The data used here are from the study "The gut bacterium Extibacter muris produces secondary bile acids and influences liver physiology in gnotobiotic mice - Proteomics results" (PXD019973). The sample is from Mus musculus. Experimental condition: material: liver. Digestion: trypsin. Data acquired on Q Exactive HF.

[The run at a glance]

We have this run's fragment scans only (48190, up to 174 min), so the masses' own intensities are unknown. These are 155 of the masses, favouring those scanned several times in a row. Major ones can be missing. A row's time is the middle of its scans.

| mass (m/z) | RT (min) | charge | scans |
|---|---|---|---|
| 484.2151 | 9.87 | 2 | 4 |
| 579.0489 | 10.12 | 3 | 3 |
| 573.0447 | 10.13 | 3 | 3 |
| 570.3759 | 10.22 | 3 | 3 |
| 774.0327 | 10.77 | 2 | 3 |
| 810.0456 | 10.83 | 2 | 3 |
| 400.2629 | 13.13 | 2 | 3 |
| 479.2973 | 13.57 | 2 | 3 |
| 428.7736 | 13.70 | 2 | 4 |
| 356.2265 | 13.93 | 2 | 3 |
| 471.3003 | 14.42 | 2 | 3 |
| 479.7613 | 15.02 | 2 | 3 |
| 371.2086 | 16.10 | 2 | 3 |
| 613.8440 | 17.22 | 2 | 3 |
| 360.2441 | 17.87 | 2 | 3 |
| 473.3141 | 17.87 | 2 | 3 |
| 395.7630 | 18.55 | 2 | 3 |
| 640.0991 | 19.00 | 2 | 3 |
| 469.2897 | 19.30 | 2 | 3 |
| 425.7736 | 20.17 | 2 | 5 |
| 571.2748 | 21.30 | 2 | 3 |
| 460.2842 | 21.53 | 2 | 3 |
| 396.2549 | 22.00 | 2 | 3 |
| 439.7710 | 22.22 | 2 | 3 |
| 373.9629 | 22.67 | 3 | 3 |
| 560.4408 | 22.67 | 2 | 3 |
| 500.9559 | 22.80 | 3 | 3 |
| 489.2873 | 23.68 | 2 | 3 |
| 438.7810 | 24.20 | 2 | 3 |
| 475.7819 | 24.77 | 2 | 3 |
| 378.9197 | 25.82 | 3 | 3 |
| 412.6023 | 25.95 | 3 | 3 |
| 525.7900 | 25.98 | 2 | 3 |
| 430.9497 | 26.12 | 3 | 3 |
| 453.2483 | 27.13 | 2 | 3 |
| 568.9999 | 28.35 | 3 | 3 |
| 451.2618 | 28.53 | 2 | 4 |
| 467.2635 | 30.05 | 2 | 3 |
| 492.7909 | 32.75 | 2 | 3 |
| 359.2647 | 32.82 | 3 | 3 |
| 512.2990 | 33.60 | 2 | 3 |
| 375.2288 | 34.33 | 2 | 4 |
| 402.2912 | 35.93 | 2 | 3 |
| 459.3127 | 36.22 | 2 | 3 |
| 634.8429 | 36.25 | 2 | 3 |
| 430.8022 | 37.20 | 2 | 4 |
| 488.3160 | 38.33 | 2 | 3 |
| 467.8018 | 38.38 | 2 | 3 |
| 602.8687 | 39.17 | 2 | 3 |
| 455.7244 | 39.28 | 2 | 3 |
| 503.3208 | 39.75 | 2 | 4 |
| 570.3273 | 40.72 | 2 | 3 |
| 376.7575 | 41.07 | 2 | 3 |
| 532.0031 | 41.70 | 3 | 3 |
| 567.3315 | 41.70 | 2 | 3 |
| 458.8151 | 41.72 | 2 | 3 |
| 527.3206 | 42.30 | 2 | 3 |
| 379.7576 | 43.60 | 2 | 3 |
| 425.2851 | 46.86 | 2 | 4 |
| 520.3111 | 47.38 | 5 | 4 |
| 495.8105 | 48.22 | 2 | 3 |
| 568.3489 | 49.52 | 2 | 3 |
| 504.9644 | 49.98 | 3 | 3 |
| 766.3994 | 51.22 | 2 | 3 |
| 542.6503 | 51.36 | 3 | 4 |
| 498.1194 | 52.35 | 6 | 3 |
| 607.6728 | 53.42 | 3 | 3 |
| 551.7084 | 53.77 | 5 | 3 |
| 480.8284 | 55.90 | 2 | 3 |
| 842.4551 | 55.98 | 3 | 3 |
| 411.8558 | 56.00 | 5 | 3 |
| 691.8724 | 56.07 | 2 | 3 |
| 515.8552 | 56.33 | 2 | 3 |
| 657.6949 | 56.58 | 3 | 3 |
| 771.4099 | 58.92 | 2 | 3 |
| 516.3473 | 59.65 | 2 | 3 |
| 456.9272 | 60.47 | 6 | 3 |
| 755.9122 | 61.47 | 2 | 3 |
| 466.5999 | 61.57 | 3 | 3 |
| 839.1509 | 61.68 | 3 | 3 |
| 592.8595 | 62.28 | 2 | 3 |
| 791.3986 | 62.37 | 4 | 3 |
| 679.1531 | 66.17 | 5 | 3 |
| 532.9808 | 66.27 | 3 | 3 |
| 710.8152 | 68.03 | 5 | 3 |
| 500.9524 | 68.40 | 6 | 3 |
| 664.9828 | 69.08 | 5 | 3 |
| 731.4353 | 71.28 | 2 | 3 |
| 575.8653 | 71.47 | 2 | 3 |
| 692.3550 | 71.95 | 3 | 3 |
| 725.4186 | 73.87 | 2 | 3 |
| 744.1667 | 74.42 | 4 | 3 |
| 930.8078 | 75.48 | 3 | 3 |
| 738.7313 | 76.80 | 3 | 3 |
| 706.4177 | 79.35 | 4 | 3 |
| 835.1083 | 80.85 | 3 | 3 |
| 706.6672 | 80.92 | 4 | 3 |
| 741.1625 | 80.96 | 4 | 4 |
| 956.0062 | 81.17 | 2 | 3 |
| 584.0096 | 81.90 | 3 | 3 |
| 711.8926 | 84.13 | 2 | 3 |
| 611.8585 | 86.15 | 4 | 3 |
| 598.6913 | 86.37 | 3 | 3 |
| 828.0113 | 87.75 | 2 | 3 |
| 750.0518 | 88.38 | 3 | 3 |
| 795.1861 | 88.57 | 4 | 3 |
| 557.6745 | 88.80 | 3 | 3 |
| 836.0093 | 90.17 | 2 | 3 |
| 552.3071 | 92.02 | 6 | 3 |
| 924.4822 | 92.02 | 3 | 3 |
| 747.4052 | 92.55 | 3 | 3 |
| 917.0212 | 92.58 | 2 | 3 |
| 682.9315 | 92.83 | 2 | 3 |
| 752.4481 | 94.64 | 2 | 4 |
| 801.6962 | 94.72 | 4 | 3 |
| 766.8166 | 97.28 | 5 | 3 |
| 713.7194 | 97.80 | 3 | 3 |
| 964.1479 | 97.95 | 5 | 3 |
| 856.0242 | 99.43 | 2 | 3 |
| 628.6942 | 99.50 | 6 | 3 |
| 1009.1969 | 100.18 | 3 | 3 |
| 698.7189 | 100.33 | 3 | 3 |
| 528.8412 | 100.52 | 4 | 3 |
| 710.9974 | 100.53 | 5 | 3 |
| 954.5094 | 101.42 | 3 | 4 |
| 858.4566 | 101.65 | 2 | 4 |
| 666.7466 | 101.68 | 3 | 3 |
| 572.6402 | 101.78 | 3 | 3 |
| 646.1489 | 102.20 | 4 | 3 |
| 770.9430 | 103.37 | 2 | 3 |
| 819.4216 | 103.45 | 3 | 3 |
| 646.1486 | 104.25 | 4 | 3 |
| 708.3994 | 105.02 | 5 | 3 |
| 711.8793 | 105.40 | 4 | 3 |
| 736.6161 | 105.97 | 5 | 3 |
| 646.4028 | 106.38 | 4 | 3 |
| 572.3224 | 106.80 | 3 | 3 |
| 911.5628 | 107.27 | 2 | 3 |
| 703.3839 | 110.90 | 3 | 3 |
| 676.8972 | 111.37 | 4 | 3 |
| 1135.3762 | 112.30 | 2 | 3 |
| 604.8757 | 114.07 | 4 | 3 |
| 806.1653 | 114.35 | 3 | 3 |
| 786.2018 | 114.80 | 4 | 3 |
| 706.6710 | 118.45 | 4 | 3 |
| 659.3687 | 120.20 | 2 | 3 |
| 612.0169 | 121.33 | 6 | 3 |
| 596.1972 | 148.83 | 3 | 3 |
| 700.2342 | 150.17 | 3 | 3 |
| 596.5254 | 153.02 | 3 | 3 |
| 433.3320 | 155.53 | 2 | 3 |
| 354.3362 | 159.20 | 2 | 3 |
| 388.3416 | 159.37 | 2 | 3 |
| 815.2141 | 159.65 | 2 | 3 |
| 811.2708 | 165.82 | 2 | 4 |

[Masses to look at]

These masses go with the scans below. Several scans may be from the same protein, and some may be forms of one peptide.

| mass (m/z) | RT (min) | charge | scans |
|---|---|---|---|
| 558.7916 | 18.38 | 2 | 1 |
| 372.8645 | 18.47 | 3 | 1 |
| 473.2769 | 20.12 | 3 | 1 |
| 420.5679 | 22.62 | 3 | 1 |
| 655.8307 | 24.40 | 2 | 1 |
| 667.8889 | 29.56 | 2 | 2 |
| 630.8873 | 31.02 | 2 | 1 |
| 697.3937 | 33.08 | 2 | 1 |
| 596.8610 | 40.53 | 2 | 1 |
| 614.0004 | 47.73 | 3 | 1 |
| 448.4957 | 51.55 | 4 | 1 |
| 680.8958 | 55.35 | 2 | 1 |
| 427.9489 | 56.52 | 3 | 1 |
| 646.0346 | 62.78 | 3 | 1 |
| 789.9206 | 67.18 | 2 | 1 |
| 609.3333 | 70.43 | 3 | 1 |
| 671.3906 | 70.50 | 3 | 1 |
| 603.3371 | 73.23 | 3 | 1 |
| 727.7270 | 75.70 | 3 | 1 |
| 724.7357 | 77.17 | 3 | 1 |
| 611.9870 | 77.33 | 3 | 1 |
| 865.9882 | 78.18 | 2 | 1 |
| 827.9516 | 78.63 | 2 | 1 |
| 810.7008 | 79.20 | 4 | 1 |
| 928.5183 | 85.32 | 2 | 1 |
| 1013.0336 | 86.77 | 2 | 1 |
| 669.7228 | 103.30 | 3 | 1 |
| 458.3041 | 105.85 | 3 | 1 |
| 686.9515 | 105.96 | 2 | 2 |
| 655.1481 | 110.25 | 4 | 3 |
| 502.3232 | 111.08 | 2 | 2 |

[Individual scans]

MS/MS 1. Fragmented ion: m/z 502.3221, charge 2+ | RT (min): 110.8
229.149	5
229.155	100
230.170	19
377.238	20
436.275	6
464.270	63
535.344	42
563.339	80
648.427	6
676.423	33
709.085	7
What each peak is:
| m/z | ion |
|---|---|
| 229.155 | y2 |
| 377.238 | b1 |
| 464.270 | b2 |
| 563.339 | b3 |
| 676.423 | b4 |
| 436.275 | a2 |
| 535.344 | a3 |
| 648.427 | a4 |
| 230.170 | whole tag |
Potential peptides:
  [TMT6plex]-FSVLVPL	0.99

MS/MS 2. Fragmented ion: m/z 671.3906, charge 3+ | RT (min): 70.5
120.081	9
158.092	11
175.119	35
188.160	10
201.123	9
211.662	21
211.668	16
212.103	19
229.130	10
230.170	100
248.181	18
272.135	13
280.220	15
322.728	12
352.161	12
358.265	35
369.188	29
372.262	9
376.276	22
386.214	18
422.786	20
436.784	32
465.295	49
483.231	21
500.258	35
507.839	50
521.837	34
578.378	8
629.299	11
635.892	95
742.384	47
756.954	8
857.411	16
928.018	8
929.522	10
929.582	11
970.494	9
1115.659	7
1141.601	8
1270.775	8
What each peak is:
| m/z | ion |
|---|---|
| 175.119 | y1 |
| 386.214 | y3 |
| 500.258 | y4 |
| 629.299 | y5 |
| 742.384 | y6 |
| 857.411 | y7 |
| 970.494 | y8 |
| 322.728 | b2^2 |
| 372.262 | b3^2 |
| 436.784 | b4^2 |
| 929.582 | b5 |
| 465.295 | b5^2 |
| 521.837 | b6^2 |
| 578.378 | b7^2 |
| 1270.775 | b8 |
| 635.892 | b8^2 |
| 756.954 | b10^2 |
| 158.092 | y1-NH3 |
| 272.135 | y2-NH3 |
| 369.188 | y3-NH3 |
| 483.231 | y4-NH3 |
| 212.103 | internal NP |
| 230.170 | whole tag |
Potential peptides:
  [TMT6plex]-K[TMT6plex]GVEGLIDIENPNR	0.99

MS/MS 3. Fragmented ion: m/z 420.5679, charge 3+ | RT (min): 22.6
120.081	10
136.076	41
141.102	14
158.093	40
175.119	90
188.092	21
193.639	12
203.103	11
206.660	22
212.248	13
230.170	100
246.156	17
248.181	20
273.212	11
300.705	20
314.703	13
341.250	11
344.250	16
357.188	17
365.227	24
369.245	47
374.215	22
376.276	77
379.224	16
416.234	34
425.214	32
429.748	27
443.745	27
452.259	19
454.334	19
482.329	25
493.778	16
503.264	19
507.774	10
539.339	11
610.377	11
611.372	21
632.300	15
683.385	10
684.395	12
What each peak is:
| m/z | ion |
|---|---|
| 175.119 | y1 |
| 246.156 | y2 |
| 374.215 | y3 |
| 632.300 | y5 |
| 193.639 | b1^2 |
| 314.703 | b3^2 |
| 379.224 | b4^2 |
| 443.745 | b5^2 |
| 507.774 | b6^2 |
| 158.093 | y1-NH3 |
| 357.188 | y3-NH3 |
| 482.329 | b2-NH3 |
| 611.372 | b3-NH3 |
| 230.170 | whole tag |
Potential peptides:
  [TMT6plex]-RLEEEQAR	0.99

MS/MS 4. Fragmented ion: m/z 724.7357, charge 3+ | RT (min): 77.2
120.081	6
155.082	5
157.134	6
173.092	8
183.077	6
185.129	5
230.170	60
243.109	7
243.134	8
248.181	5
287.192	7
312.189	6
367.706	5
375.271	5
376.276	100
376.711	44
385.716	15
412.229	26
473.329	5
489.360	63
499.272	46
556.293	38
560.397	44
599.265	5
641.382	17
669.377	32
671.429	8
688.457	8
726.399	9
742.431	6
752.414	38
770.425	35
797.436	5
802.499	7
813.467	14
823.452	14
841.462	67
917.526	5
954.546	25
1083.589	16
What each peak is:
| m/z | ion |
|---|---|
| 376.276 | y1 |
| 489.360 | y2 |
| 560.397 | y3 |
| 688.457 | y4 |
| 802.499 | y5 |
| 917.526 | y6 |
| 752.414 | y12^2 |
| 287.192 | b1 |
| 499.272 | b3 |
| 556.293 | b4 |
| 669.377 | b5 |
| 770.425 | b6 |
| 841.462 | b7 |
| 954.546 | b8 |
| 1083.589 | b9 |
| 671.429 | y4-NH3 |
| 823.452 | b7-H2O |
| 641.382 | a5 |
| 742.431 | a6 |
| 813.467 | a7 |
| 155.082 | internal TA-H2O |
| 157.134 | internal AL-CO |
| 173.092 | internal TA |
| 185.129 | internal AL |
| 243.109 | internal NQ |
| 243.134 | internal LE |
| 230.170 | whole tag |
Potential peptides:
  [TMT6plex]-GPDGLTALEATDNQAIK[TMT6plex]	0.99

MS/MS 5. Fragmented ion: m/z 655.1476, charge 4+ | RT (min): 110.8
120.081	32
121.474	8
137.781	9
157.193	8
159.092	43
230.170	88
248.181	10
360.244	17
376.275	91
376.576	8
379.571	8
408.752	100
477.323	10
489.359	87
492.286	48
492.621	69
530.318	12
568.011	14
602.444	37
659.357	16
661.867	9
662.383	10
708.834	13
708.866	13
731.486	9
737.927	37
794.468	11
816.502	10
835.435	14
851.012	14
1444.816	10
What each peak is:
| m/z | ion |
|---|---|
| 376.275 | y1 |
| 489.359 | y2 |
| 602.444 | y3 |
| 731.486 | y4 |
| 816.502 | b3 |
| 408.752 | b3^2 |
| 737.927 | b7^2 |
| 492.286 | b7^3 |
| 794.468 | b8^2 |
| 851.012 | b9^2 |
| 659.357 | internal N[Deamidated]GK[TMT6plex]E |
| 159.092 | immonium W |
| 230.170 | whole tag |
| 492.621 | b7^3+i |
Potential peptides:
  [TMT6plex]-K[TMT6plex]NN[Deamidated]GK[TMT6plex]EDLIWEILK[TMT6plex]	0.95

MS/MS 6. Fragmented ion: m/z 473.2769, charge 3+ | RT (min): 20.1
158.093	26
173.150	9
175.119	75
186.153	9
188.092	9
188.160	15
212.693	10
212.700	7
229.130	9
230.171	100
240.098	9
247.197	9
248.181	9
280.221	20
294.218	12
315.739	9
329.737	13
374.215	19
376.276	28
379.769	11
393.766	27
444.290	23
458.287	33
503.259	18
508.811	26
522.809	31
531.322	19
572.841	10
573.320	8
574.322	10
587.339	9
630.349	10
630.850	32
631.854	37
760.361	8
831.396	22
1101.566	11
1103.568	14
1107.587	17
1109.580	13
What each peak is:
| m/z | ion |
|---|---|
| 175.119 | y1 |
| 374.215 | y3 |
| 503.259 | y4 |
| 760.361 | y6 |
| 831.396 | y7 |
| 294.218 | b1^2 |
| 329.737 | b2^2 |
| 393.766 | b3^2 |
| 458.287 | b4^2 |
| 522.809 | b5^2 |
| 158.093 | y1-NH3 |
| 229.130 | y2-NH3 |
| 230.171 | whole tag |
Potential peptides:
  [TMT6plex]-K[TMT6plex]AQEEQAR	0.99

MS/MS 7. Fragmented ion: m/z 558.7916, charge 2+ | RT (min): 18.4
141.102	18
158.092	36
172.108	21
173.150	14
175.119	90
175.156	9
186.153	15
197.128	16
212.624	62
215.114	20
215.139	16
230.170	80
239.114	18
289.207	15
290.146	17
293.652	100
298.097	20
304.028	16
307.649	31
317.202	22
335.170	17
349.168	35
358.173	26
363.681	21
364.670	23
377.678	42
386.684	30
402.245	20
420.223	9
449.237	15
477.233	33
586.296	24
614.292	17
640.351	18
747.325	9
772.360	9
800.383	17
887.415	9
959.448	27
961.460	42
What each peak is:
| m/z | ion |
|---|---|
| 175.119 | y1 |
| 402.245 | y4 |
| 640.351 | y6 |
| 800.383 | y7 |
| 317.202 | b1 |
| 477.233 | b2 |
| 614.292 | b3 |
| 358.173 | b4^2 |
| 772.360 | b5 |
| 386.684 | b5^2 |
| 158.092 | y1-NH3 |
| 215.114 | y2-NH3 |
| 349.168 | b4-H2O^2 |
| 377.678 | b5-H2O^2 |
| 289.207 | a1 |
| 449.237 | a2 |
| 586.296 | a3 |
| 239.114 | internal HT |
| 298.097 | internal C[Carbamidomethyl]H |
| 230.170 | whole tag |
Potential peptides:
  [TMT6plex]-SC[Carbamidomethyl]HTGLGR	0.99

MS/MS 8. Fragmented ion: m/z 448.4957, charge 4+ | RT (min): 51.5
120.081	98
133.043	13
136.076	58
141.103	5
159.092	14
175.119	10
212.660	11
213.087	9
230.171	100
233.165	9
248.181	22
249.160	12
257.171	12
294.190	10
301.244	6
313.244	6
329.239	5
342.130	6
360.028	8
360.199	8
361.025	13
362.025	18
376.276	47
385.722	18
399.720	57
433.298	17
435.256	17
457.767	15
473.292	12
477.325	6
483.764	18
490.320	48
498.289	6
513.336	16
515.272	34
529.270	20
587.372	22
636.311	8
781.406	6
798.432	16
What each peak is:
| m/z | ion |
|---|---|
| 376.276 | y1 |
| 433.298 | y2 |
| 490.320 | y3 |
| 587.372 | y4 |
| 294.190 | y4^2 |
| 798.432 | b5 |
| 399.720 | b5^2 |
| 529.270 | b7^2 |
| 473.292 | y3-NH3 |
| 498.289 | b2-NH3 |
| 781.406 | b5-NH3 |
| 120.081 | immonium F |
| 133.043 | immonium C(cam) |
| 230.171 | whole tag |
Potential peptides:
  [TMT6plex]-REPGEVC[Carbamidomethyl]FPGGK[TMT6plex]	0.99

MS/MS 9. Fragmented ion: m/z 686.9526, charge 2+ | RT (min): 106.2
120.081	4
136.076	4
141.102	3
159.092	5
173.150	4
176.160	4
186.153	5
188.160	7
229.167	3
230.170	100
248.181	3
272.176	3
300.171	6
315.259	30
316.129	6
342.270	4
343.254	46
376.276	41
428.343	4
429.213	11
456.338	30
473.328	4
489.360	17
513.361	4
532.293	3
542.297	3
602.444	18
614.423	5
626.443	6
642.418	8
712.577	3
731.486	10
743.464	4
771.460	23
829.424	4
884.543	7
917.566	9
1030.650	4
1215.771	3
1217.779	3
What each peak is:
| m/z | ion |
|---|---|
| 376.276 | y1 |
| 489.360 | y2 |
| 602.444 | y3 |
| 731.486 | y4 |
| 917.566 | y5 |
| 1030.650 | y6 |
| 343.254 | b1 |
| 456.338 | b2 |
| 642.418 | b3 |
| 771.460 | b4 |
| 884.543 | b5 |
| 315.259 | a1 |
| 428.343 | a2 |
| 614.423 | a3 |
| 743.464 | a4 |
| 272.176 | internal IW-CO |
| 300.171 | internal IW |
| 316.129 | internal WE |
| 429.213 | internal IWE |
| 542.297 | internal IWEL |
| 159.092 | immonium W |
| 230.170 | whole tag |
Potential peptides:
  [TMT6plex]-IIWELIK[TMT6plex]	0.50
  [TMT6plex]-LIWEILK[TMT6plex]	0.50
Mass alone cannot separate the I and L versions.

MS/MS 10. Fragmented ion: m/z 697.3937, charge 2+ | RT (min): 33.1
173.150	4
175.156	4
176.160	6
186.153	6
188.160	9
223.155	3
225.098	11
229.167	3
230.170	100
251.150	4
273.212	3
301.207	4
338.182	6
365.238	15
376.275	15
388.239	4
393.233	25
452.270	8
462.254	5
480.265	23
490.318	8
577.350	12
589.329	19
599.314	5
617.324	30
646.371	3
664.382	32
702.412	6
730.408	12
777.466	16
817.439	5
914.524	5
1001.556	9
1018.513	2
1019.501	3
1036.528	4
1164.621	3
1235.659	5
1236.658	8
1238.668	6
What each peak is:
| m/z | ion |
|---|---|
| 376.275 | y1 |
| 490.318 | y2 |
| 577.350 | y3 |
| 664.382 | y4 |
| 777.466 | y5 |
| 914.524 | y6 |
| 1001.556 | y7 |
| 393.233 | b1 |
| 480.265 | b2 |
| 617.324 | b3 |
| 730.408 | b4 |
| 817.439 | b5 |
| 1018.513 | b7 |
| 646.371 | y4-H2O |
| 462.254 | b2-H2O |
| 599.314 | b3-H2O |
| 365.238 | a1 |
| 452.270 | a2 |
| 589.329 | a3 |
| 702.412 | a4 |
| 223.155 | internal HL-CO |
| 225.098 | internal SH |
| 251.150 | internal HL |
| 338.182 | internal SHL |
| 230.170 | whole tag |
Potential peptides:
  [TMT6plex]-YSHLSSNK[TMT6plex]	0.99

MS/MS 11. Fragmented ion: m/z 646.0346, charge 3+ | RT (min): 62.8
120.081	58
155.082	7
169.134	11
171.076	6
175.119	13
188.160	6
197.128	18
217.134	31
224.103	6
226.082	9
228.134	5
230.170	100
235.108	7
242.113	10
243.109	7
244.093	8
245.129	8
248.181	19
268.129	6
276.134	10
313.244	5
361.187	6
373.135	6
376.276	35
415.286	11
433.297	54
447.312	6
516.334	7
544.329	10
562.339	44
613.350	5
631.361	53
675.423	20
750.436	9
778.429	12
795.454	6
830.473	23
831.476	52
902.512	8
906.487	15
What each peak is:
| m/z | ion |
|---|---|
| 376.276 | y1 |
| 433.297 | y2 |
| 562.339 | y3 |
| 675.423 | y4 |
| 415.286 | b2 |
| 516.334 | b3 |
| 631.361 | b4 |
| 778.429 | b5 |
| 906.487 | b6 |
| 544.329 | y3-H2O |
| 613.350 | b4-H2O |
| 750.436 | a5 |
| 228.134 | internal LN |
| 243.109 | internal NQ |
| 276.134 | internal FQ |
| 120.081 | immonium F |
| 230.170 | whole tag |
Potential peptides:
  K[TMT6plex]GTDFQLNQLEGK[TMT6plex]	0.95

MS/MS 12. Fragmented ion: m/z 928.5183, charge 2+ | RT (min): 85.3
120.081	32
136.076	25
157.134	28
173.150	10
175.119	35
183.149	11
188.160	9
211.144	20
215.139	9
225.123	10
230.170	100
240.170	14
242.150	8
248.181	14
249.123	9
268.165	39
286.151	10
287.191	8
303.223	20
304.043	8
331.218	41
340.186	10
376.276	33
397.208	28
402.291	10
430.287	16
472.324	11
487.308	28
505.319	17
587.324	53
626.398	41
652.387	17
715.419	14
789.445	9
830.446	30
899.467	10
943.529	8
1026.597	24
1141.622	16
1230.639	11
What each peak is:
| m/z | ion |
|---|---|
| 175.119 | y1 |
| 626.398 | y5 |
| 1026.597 | y9 |
| 1141.622 | y10 |
| 331.218 | b1 |
| 430.287 | b2 |
| 487.308 | b3 |
| 715.419 | b5 |
| 830.446 | b6 |
| 943.529 | b7 |
| 1230.639 | b10 |
| 286.151 | y2-NH3 |
| 303.223 | a1 |
| 402.291 | a2 |
| 340.186 | internal EPL |
| 397.208 | internal GEPL |
| 230.170 | whole tag |
Potential peptides:
  [TMT6plex]-TVGIDDLTGEPLIQR	0.99

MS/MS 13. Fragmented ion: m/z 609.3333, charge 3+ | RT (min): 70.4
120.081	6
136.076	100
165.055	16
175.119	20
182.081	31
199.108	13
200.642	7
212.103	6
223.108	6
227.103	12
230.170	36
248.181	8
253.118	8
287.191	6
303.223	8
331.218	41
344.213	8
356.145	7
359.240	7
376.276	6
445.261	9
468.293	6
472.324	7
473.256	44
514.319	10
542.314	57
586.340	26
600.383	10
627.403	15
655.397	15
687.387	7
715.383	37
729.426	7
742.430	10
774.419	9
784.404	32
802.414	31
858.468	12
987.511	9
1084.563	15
What each peak is:
| m/z | ion |
|---|---|
| 175.119 | y1 |
| 359.240 | y3 |
| 472.324 | y4 |
| 600.383 | y5 |
| 729.426 | y6 |
| 858.468 | y7 |
| 987.511 | y8 |
| 1084.563 | y9 |
| 331.218 | b1 |
| 542.314 | b3 |
| 655.397 | b4 |
| 742.430 | b5 |
| 303.223 | a1 |
| 514.319 | a3 |
| 627.403 | a4 |
| 356.145 | internal PEE |
| 230.170 | whole tag |
Potential peptides:
  [TMT6plex]-TPNLSPEEEQLALR	0.99

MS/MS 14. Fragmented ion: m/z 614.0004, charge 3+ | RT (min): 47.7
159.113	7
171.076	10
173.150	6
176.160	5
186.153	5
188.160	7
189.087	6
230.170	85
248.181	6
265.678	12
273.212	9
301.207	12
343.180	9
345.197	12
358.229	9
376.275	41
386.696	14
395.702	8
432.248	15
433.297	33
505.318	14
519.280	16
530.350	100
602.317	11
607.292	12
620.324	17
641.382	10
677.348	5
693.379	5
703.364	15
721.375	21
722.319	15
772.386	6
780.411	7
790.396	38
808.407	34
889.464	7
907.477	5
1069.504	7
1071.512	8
What each peak is:
| m/z | ion |
|---|---|
| 376.275 | y1 |
| 433.297 | y2 |
| 530.350 | y3 |
| 265.678 | y3^2 |
| 301.207 | b1 |
| 432.248 | b2 |
| 519.280 | b3 |
| 620.324 | b4 |
| 721.375 | b5 |
| 808.407 | b6 |
| 907.477 | b7 |
| 641.382 | y4-NH3 |
| 602.317 | b4-H2O |
| 703.364 | b5-H2O |
| 790.396 | b6-H2O |
| 889.464 | b7-H2O |
| 273.212 | a1 |
| 693.379 | a5 |
| 780.411 | a6 |
| 171.076 | internal ST-H2O |
| 189.087 | internal ST |
| 230.170 | whole tag |
Potential peptides:
  [TMT6plex]-AMSTTSVTSSQPGK[TMT6plex]	0.99

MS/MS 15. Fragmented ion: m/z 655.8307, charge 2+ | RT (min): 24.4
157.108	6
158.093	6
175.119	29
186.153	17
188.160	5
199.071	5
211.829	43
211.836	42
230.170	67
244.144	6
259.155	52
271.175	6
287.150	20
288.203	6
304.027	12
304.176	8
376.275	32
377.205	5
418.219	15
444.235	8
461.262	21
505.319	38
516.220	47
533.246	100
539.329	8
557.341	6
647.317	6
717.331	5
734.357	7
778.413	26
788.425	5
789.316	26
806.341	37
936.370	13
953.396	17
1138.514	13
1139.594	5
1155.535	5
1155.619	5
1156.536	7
What each peak is:
| m/z | ion |
|---|---|
| 376.275 | y1 |
| 505.319 | y2 |
| 778.413 | y5 |
| 304.176 | b2 |
| 418.219 | b3 |
| 533.246 | b4 |
| 806.341 | b7 |
| 287.150 | b2-NH3 |
| 516.220 | b4-NH3 |
| 789.316 | b7-NH3 |
| 647.317 | precursor-NH3^2 |
| 230.170 | whole tag |
Potential peptides:
  RFNDGTDEK[TMT6plex]	0.99

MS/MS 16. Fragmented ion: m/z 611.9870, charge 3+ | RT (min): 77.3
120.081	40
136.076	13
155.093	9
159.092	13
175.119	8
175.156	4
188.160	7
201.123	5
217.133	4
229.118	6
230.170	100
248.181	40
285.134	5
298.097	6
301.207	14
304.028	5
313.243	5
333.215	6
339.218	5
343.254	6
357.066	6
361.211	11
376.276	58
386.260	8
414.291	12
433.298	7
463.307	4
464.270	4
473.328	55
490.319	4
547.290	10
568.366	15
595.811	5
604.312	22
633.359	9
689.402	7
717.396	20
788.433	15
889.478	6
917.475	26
What each peak is:
| m/z | ion |
|---|---|
| 376.276 | y1 |
| 473.328 | y2 |
| 633.359 | y3 |
| 361.211 | b1 |
| 547.290 | b2 |
| 604.312 | b3 |
| 717.396 | b4 |
| 788.433 | b5 |
| 917.475 | b6 |
| 333.215 | a1 |
| 689.402 | a4 |
| 889.478 | a6 |
| 285.134 | internal FH |
| 298.097 | internal HC[Carbamidomethyl] |
| 120.081 | immonium F |
| 159.092 | immonium W |
| 230.170 | whole tag |
Potential peptides:
  [TMT6plex]-MWGLAEFHC[Carbamidomethyl]PK[TMT6plex]	0.99

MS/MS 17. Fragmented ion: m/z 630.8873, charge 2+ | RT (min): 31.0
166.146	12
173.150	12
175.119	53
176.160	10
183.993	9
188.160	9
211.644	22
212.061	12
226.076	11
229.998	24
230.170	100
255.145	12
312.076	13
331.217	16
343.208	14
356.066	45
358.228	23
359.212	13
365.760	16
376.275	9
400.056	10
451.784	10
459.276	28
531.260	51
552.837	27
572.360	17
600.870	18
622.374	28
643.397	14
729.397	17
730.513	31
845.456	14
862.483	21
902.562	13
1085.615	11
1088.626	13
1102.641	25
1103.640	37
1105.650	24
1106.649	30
What each peak is:
| m/z | ion |
|---|---|
| 175.119 | y1 |
| 730.513 | y4 |
| 365.760 | y4^2 |
| 902.562 | y6 |
| 451.784 | y6^2 |
| 359.212 | b1 |
| 531.260 | b3 |
| 729.397 | b5 |
| 331.217 | a1 |
| 622.374 | precursor-NH3^2 |
| 230.170 | whole tag |
Potential peptides:
  [TMT6plex]-EGDVVK[TMT6plex]R	0.90

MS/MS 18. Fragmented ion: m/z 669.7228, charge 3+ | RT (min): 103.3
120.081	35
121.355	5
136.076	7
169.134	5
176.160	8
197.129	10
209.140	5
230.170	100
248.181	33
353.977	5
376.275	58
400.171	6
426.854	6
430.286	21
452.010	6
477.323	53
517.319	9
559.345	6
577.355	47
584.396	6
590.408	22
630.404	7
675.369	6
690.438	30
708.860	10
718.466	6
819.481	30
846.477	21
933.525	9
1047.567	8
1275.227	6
What each peak is:
| m/z | ion |
|---|---|
| 376.275 | y1 |
| 477.323 | y2 |
| 590.408 | y3 |
| 718.466 | y4 |
| 430.286 | b2 |
| 577.355 | b3 |
| 690.438 | b4 |
| 819.481 | b5 |
| 933.525 | b6 |
| 1047.567 | b7 |
| 559.345 | b3-H2O |
| 120.081 | immonium F |
| 230.170 | whole tag |
Potential peptides:
  [TMT6plex]-ISFLENNLEQLTK[TMT6plex]	0.99

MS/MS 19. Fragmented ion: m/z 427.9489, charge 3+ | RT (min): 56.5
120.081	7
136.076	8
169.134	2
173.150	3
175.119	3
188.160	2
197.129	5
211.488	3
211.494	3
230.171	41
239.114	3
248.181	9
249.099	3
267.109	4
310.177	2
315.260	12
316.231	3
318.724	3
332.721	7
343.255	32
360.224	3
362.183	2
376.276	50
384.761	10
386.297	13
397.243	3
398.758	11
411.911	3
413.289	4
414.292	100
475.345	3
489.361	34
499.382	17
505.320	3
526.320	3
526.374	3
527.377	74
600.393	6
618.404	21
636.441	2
What each peak is:
| m/z | ion |
|---|---|
| 376.276 | y1 |
| 489.361 | y2 |
| 618.404 | y3 |
| 343.255 | b1 |
| 414.292 | b2 |
| 527.377 | b3 |
| 332.721 | b4^2 |
| 397.243 | b5^2 |
| 600.393 | y3-H2O |
| 315.260 | a1 |
| 386.297 | a2 |
| 499.382 | a3 |
| 239.114 | internal HE-CO |
| 249.099 | internal HE-H2O |
| 267.109 | internal HE |
| 230.171 | whole tag |
Potential peptides:
  [TMT6plex]-LALHELK[TMT6plex]	0.99

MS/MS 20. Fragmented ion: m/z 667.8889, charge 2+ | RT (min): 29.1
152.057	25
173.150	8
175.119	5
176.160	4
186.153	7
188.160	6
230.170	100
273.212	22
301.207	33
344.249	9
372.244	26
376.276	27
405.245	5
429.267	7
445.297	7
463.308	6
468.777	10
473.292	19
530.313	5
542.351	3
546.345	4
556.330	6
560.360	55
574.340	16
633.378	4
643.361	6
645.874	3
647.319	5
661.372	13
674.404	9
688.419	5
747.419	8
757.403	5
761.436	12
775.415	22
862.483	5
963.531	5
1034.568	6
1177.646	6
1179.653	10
What each peak is:
| m/z | ion |
|---|---|
| 376.276 | y1 |
| 463.308 | y2 |
| 560.360 | y3 |
| 674.404 | y4 |
| 761.436 | y5 |
| 862.483 | y6 |
| 963.531 | y7 |
| 1034.568 | y8 |
| 301.207 | b1 |
| 372.244 | b2 |
| 473.292 | b3 |
| 574.340 | b4 |
| 661.372 | b5 |
| 775.415 | b6 |
| 542.351 | y3-H2O |
| 556.330 | b4-H2O |
| 643.361 | b5-H2O |
| 757.403 | b6-H2O |
| 273.212 | a1 |
| 344.249 | a2 |
| 445.297 | a3 |
| 546.345 | a4 |
| 633.378 | a5 |
| 747.419 | a6 |
| 230.170 | whole tag |
Potential peptides:
  [TMT6plex]-AATTSNPSK[TMT6plex]	0.99

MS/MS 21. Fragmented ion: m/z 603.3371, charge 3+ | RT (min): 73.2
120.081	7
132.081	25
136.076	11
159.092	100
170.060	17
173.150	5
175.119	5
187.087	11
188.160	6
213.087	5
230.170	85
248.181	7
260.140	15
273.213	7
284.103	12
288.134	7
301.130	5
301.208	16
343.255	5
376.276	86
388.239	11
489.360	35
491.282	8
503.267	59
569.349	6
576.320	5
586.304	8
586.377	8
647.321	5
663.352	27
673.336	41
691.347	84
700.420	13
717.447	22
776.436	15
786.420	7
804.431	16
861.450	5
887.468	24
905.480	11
What each peak is:
| m/z | ion |
|---|---|
| 376.276 | y1 |
| 489.360 | y2 |
| 717.447 | y4 |
| 301.208 | b1 |
| 388.239 | b2 |
| 503.267 | b3 |
| 691.347 | b5 |
| 804.431 | b6 |
| 905.480 | b7 |
| 586.377 | y3-NH3 |
| 700.420 | y4-NH3 |
| 586.304 | b4-H2O |
| 673.336 | b5-H2O |
| 786.420 | b6-H2O |
| 887.468 | b7-H2O |
| 273.213 | a1 |
| 663.352 | a5 |
| 776.436 | a6 |
| 260.140 | internal TW-CO |
| 288.134 | internal TW |
| 301.130 | internal WN |
| 159.092 | immonium W |
| 230.170 | whole tag |
Potential peptides:
  [TMT6plex]-ASDTSITWNNLK[TMT6plex]	0.99

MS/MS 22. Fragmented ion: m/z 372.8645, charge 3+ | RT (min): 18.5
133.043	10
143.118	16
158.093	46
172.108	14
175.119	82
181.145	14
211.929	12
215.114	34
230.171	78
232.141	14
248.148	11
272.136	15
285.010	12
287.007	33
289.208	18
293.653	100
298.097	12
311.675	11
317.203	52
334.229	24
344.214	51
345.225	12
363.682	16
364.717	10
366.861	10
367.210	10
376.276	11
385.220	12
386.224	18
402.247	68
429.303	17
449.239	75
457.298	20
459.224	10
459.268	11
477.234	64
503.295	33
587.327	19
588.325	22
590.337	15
Same neutral mass as scan 7, in a different charge state and at about the same time. Recurring here: scan 7's b1, b2, y1 and y4.
What each peak is:
| m/z | ion |
|---|---|
| 175.119 | y1 |
| 232.141 | y2 |
| 345.225 | y3 |
| 402.247 | y4 |
| 503.295 | y5 |
| 317.203 | b1 |
| 477.234 | b2 |
| 158.093 | y1-NH3 |
| 215.114 | y2-NH3 |
| 385.220 | y4-NH3 |
| 311.675 | y6-H2O^2 |
| 459.224 | b2-H2O |
| 289.208 | a1 |
| 449.239 | a2 |
| 366.861 | precursor-H2O^3 |
| 298.097 | internal C[Carbamidomethyl]H |
| 133.043 | immonium C(cam) |
| 230.171 | whole tag |
Potential peptides:
  [TMT6plex]-SC[Carbamidomethyl]HTGLGR	0.99

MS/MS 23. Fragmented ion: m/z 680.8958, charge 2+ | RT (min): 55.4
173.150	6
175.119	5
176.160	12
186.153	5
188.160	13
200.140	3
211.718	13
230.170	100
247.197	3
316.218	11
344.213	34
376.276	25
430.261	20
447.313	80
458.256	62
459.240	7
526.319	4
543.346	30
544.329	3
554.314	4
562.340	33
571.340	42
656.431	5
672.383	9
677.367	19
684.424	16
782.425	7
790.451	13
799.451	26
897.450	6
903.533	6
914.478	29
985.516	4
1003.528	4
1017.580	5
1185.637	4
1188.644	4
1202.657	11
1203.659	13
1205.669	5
What each peak is:
| m/z | ion |
|---|---|
| 376.276 | y1 |
| 447.313 | y2 |
| 562.340 | y3 |
| 677.367 | y4 |
| 790.451 | y5 |
| 903.533 | y6 |
| 1017.580 | y7 |
| 344.213 | b1 |
| 458.256 | b2 |
| 571.340 | b3 |
| 684.424 | b4 |
| 799.451 | b5 |
| 914.478 | b6 |
| 985.516 | b7 |
| 544.329 | y3-H2O |
| 554.314 | b3-NH3 |
| 782.425 | b5-NH3 |
| 897.450 | b6-NH3 |
| 316.218 | a1 |
| 430.261 | a2 |
| 543.346 | a3 |
| 656.431 | a4 |
| 672.383 | precursor-NH3^2 |
| 230.170 | whole tag |
Potential peptides:
  [TMT6plex]-NNLIDDAK[TMT6plex]	0.99

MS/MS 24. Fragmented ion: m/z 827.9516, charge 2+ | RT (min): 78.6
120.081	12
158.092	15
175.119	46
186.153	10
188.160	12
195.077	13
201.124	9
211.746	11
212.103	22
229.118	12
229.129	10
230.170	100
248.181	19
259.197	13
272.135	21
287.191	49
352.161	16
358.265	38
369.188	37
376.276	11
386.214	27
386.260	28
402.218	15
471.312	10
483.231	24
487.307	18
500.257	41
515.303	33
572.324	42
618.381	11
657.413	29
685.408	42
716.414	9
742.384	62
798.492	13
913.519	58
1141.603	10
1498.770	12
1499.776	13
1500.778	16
Compared with scan 2, the neutral mass is about 357.26 Da lighter. Shared peaks include that scan's y1, y3, y4 and y6. Moved by the same mass: scan 2's b5 to 572.324 (b4 here), b8 to 913.519 (b7 here).
What each peak is:
| m/z | ion |
|---|---|
| 175.119 | y1 |
| 386.214 | y3 |
| 500.257 | y4 |
| 742.384 | y6 |
| 287.191 | b1 |
| 386.260 | b2 |
| 515.303 | b3 |
| 572.324 | b4 |
| 685.408 | b5 |
| 798.492 | b6 |
| 913.519 | b7 |
| 158.092 | y1-NH3 |
| 272.135 | y2-NH3 |
| 369.188 | y3-NH3 |
| 483.231 | y4-NH3 |
| 259.197 | a1 |
| 358.265 | a2 |
| 487.307 | a3 |
| 657.413 | a5 |
| 201.124 | internal VE-CO |
| 212.103 | internal NP |
| 229.118 | internal VE |
| 230.170 | whole tag |
Potential peptides:
  [TMT6plex]-GVEGLIDIENPNR	0.99

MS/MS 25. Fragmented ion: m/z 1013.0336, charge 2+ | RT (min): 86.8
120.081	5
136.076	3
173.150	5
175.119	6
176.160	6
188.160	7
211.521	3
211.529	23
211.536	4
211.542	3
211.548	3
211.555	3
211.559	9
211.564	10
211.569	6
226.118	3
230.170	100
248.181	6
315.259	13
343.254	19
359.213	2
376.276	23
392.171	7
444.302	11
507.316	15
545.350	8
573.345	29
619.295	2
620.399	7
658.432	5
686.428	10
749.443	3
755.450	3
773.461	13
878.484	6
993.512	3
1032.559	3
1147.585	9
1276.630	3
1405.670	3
What each peak is:
| m/z | ion |
|---|---|
| 376.276 | y1 |
| 507.316 | y2 |
| 620.399 | y3 |
| 749.443 | y4 |
| 878.484 | y5 |
| 993.512 | y6 |
| 343.254 | b1 |
| 444.302 | b2 |
| 573.345 | b3 |
| 686.428 | b4 |
| 773.461 | b5 |
| 1032.559 | b7 |
| 1147.585 | b8 |
| 1276.630 | b9 |
| 1405.670 | b10 |
| 755.450 | b5-H2O |
| 315.259 | a1 |
| 545.350 | a3 |
| 658.432 | a4 |
| 230.170 | whole tag |
Potential peptides:
  [TMT6plex]-LTELSMQDEELMK[TMT6plex]	0.99

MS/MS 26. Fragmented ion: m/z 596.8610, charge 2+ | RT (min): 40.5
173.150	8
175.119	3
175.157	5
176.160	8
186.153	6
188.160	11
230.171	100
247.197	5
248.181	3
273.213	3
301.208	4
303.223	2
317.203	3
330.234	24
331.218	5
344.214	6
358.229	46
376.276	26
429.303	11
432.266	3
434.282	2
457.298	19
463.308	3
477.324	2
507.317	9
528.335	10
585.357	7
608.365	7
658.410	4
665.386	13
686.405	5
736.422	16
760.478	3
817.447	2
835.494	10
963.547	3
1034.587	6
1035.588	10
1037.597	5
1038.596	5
What each peak is:
| m/z | ion |
|---|---|
| 376.276 | y1 |
| 507.317 | y2 |
| 608.365 | y3 |
| 665.386 | y4 |
| 736.422 | y5 |
| 835.494 | y6 |
| 358.229 | b1 |
| 457.298 | b2 |
| 528.335 | b3 |
| 585.357 | b4 |
| 686.405 | b5 |
| 817.447 | b6 |
| 330.234 | a1 |
| 429.303 | a2 |
| 658.410 | a5 |
| 230.171 | whole tag |
Potential peptides:
  [TMT6plex]-QVAGTMK[TMT6plex]	0.99

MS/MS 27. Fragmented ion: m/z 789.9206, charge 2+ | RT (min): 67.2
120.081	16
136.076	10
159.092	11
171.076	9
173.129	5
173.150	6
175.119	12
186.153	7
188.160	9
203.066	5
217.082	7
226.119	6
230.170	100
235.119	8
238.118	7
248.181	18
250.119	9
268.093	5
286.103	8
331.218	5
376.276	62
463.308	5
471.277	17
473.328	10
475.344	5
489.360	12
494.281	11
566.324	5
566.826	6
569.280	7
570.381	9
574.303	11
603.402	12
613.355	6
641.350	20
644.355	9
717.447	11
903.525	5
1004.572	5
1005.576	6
Relative to scan 21, the neutral mass is about 229.16 Da lighter. Recurring here: scan 21's y1, y2 and y4.
What each peak is:
| m/z | ion |
|---|---|
| 376.276 | y1 |
| 489.360 | y2 |
| 603.402 | y3 |
| 717.447 | y4 |
| 903.525 | y5 |
| 1004.572 | y6 |
| 494.281 | y6-NH3^2 |
| 159.092 | immonium W |
| 230.170 | whole tag |
| 1005.576 | y6+i |
Potential peptides:
  ASDTSITWNNLK[TMT6plex]	0.99

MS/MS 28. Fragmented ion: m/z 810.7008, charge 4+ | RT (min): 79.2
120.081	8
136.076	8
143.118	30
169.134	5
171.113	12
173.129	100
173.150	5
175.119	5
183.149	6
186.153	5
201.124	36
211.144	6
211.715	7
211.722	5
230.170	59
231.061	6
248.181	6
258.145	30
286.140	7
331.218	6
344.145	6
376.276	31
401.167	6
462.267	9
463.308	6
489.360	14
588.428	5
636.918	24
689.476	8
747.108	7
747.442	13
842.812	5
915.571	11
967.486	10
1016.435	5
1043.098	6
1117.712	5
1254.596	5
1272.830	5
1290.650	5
What each peak is:
| m/z | ion |
|---|---|
| 376.276 | y1 |
| 489.360 | y2 |
| 588.428 | y3 |
| 689.476 | y4 |
| 915.571 | y6 |
| 1272.830 | y7 |
| 636.918 | y7^2 |
| 747.108 | y15^3 |
| 842.812 | y18^3 |
| 201.124 | b2 |
| 258.145 | b3 |
| 173.129 | a2 |
| 143.118 | internal GI-CO |
| 171.113 | internal GI |
| 183.149 | internal PL-CO |
| 211.144 | internal PL |
| 231.061 | internal DD |
| 286.140 | internal GID |
| 344.145 | internal IDD |
| 401.167 | internal GIDD |
| 230.170 | whole tag |
| 747.442 | y15^3+i |
Potential peptides:
  TVGIDDLTGEPLIQREDDK[TMT6plex]PETVIK[TMT6plex]	0.90

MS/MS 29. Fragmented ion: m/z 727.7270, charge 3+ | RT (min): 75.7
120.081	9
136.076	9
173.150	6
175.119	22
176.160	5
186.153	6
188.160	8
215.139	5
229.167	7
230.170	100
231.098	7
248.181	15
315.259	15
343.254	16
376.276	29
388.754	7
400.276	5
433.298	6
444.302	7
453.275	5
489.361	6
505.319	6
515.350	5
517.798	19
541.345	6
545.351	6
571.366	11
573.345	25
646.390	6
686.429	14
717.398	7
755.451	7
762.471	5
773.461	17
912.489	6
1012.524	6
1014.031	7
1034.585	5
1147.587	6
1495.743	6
Relative to scan 25, the neutral mass is about 156.11 Da heavier. The peaks in common include that scan's b1, b2, b3, b4, b5 and b8. Moved by the same mass: that scan's y5 to 1034.585 (y6 here).
What each peak is:
| m/z | ion |
|---|---|
| 175.119 | y1 |
| 388.754 | y4^2 |
| 453.275 | y5^2 |
| 1034.585 | y6 |
| 517.798 | y6^2 |
| 1495.743 | y10 |
| 343.254 | b1 |
| 444.302 | b2 |
| 573.345 | b3 |
| 686.429 | b4 |
| 773.461 | b5 |
| 1147.587 | b8 |
| 515.350 | y2-NH3 |
| 646.390 | y3-NH3 |
| 755.451 | b5-H2O |
| 315.259 | a1 |
| 545.351 | a3 |
| 231.098 | internal TE |
| 230.170 | whole tag |
Potential peptides:
  [TMT6plex]-LTELSMQDEELMK[TMT6plex]R	0.99

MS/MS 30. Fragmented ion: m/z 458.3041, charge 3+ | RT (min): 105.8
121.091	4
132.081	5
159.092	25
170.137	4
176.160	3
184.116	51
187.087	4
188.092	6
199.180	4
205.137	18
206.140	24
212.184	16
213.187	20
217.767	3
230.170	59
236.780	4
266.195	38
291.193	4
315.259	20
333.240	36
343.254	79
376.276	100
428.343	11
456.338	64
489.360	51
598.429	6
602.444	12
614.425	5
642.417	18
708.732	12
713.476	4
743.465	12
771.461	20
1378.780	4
What each peak is:
| m/z | ion |
|---|---|
| 376.276 | y1 |
| 489.360 | y2 |
| 602.444 | y3 |
| 343.254 | b1 |
| 456.338 | b2 |
| 642.417 | b3 |
| 771.461 | b4 |
| 713.476 | y4-H2O |
| 315.259 | a1 |
| 428.343 | a2 |
| 614.425 | a3 |
| 743.465 | a4 |
| 159.092 | immonium W |
| 230.170 | whole tag |
Potential peptides:
  [TMT6plex]-IIWELIK[TMT6plex]	0.50
  [TMT6plex]-LIWEILK[TMT6plex]	0.50
Mass alone cannot separate the I and L versions.

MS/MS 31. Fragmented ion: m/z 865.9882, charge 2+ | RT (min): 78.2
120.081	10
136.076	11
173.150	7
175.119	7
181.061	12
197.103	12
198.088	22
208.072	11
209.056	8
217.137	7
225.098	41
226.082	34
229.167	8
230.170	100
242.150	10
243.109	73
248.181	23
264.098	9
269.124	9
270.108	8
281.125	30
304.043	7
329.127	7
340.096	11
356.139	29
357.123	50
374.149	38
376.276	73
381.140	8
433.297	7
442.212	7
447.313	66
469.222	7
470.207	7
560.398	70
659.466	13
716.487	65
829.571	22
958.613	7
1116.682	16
What each peak is:
| m/z | ion |
|---|---|
| 376.276 | y1 |
| 447.313 | y2 |
| 560.398 | y3 |
| 659.466 | y4 |
| 716.487 | y5 |
| 829.571 | y6 |
| 958.613 | y7 |
| 1116.682 | y9 |
| 243.109 | b2 |
| 374.149 | b3 |
| 225.098 | b2-H2O |
| 226.082 | b2-NH3 |
| 356.139 | b3-H2O |
| 357.123 | b3-NH3 |
| 469.222 | b4-H2O |
| 470.207 | b4-NH3 |
| 242.150 | internal LQ |
| 230.170 | whole tag |
Potential peptides:
  QNMLQGTEIGVLAK[TMT6plex]	0.99

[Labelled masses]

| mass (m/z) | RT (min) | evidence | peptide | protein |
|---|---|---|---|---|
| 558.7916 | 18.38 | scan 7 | [TMT6plex]-SC[Carbamidomethyl]HTGLGR | Tf (or a close relative) |
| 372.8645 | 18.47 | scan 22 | [TMT6plex]-SC[Carbamidomethyl]HTGLGR | Tf (or a close relative) |
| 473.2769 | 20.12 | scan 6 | [TMT6plex]-K[TMT6plex]AQEEQAR | Ddrgk1 |
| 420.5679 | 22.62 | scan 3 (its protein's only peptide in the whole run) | [TMT6plex]-RLEEEQAR | Map7 (rests on one peptide) |
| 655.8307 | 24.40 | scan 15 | RFNDGTDEK[TMT6plex] | Atp5f1a |
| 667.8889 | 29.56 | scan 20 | [TMT6plex]-AATTSNPSK[TMT6plex] | Csrp3 |
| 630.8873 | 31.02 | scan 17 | [TMT6plex]-EGDVVK[TMT6plex]R | Atp5f1a |
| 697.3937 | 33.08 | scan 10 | [TMT6plex]-YSHLSSNK[TMT6plex] | Nudt7 |
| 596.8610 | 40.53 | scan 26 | [TMT6plex]-QVAGTMK[TMT6plex] | Atp5f1a |
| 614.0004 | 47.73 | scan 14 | [TMT6plex]-AMSTTSVTSSQPGK[TMT6plex] | Dbnl |
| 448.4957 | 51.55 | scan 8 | [TMT6plex]-REPGEVC[Carbamidomethyl]FPGGK[TMT6plex] | Nudt7 |
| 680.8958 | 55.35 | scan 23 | [TMT6plex]-NNLIDDAK[TMT6plex] | Nudt7 |
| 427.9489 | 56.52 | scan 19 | [TMT6plex]-LALHELK[TMT6plex] | Ak3 |
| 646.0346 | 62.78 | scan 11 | K[TMT6plex]GTDFQLNQLEGK[TMT6plex] | Tf |
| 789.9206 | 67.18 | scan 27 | ASDTSITWNNLK[TMT6plex] | Tf |
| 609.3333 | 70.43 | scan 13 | [TMT6plex]-TPNLSPEEEQLALR | Uroc1 |
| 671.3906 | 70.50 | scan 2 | [TMT6plex]-K[TMT6plex]GVEGLIDIENPNR | Pdap1 |
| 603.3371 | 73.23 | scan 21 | [TMT6plex]-ASDTSITWNNLK[TMT6plex] | Tf |
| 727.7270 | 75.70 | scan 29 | [TMT6plex]-LTELSMQDEELMK[TMT6plex]R | Timm10 |
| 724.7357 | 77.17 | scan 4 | [TMT6plex]-GPDGLTALEATDNQAIK[TMT6plex] | Mtpn |
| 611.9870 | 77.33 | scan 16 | [TMT6plex]-MWGLAEFHC[Carbamidomethyl]PK[TMT6plex] | Shfl |
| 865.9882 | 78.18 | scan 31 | QNMLQGTEIGVLAK[TMT6plex] | Ak3 |
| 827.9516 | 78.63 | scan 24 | [TMT6plex]-GVEGLIDIENPNR | Pdap1 |
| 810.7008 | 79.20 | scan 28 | TVGIDDLTGEPLIQREDDK[TMT6plex]PETVIK[TMT6plex] | Ak3 |
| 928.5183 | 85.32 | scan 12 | [TMT6plex]-TVGIDDLTGEPLIQR | Ak3 |
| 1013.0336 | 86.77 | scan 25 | [TMT6plex]-LTELSMQDEELMK[TMT6plex] | Timm10 |
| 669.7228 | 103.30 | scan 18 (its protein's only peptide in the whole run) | [TMT6plex]-ISFLENNLEQLTK[TMT6plex] | Kif5b (or a close relative) (rests on one peptide) |
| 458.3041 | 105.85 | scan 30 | [TMT6plex]-IIWELIK[TMT6plex] (I or L uncertain) | Tf (or a close relative) |
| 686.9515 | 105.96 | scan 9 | [TMT6plex]-IIWELIK[TMT6plex] (I or L uncertain) | Tf (or a close relative) |
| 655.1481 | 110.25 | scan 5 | [TMT6plex]-K[TMT6plex]NN[Deamidated]GK[TMT6plex]EDLIWEILK[TMT6plex] | Tf |
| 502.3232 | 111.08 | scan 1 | [TMT6plex]-FSVLVPL | Nudt7 |

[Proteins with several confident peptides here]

- Scans 1, 8, 10 and 23: 4 peptides of Peroxisomal coenzyme A diphosphatase NUDT7 (Nudt7, Q99P30). These scans cover residues 13-20, 32-46 and 66-77 of its 236 residues.
- Scans 2 and 24: 2 peptides of 28 kDa heat- and acid-stable phosphoprotein (Pdap1, Q3UHX2). These scans cover residues 75-88 of its 181 residues.
- Scans 5, 7, 9, 11, 21, 22, 27 and 30: 5 peptides of Serotransferrin (Tf, Q921I1). These scans cover residues 122-134, 136-143, 274-287 and 456-467 of its 697 residues. 2 of the peptides could also come from a close relative.
- Scans 12, 19, 28 and 31: 4 peptides of GTP:AMP phosphotransferase AK3, mitochondrial (Ak3, Q9WTP7). These scans cover residues 44-57, 74-80 and 147-171 of its 227 residues.
- Scans 15, 17 and 26: 3 peptides of ATP synthase F(1) complex subunit alpha, mitochondrial (Atp5f1a, Q03265). These scans cover residues 127-133, 231-239 and 428-434 of its 553 residues.
- Scans 25 and 29: 2 peptides of Mitochondrial import inner membrane translocase subunit Tim10 (Timm10, P62073). These scans cover residues 69-82 of its 90 residues.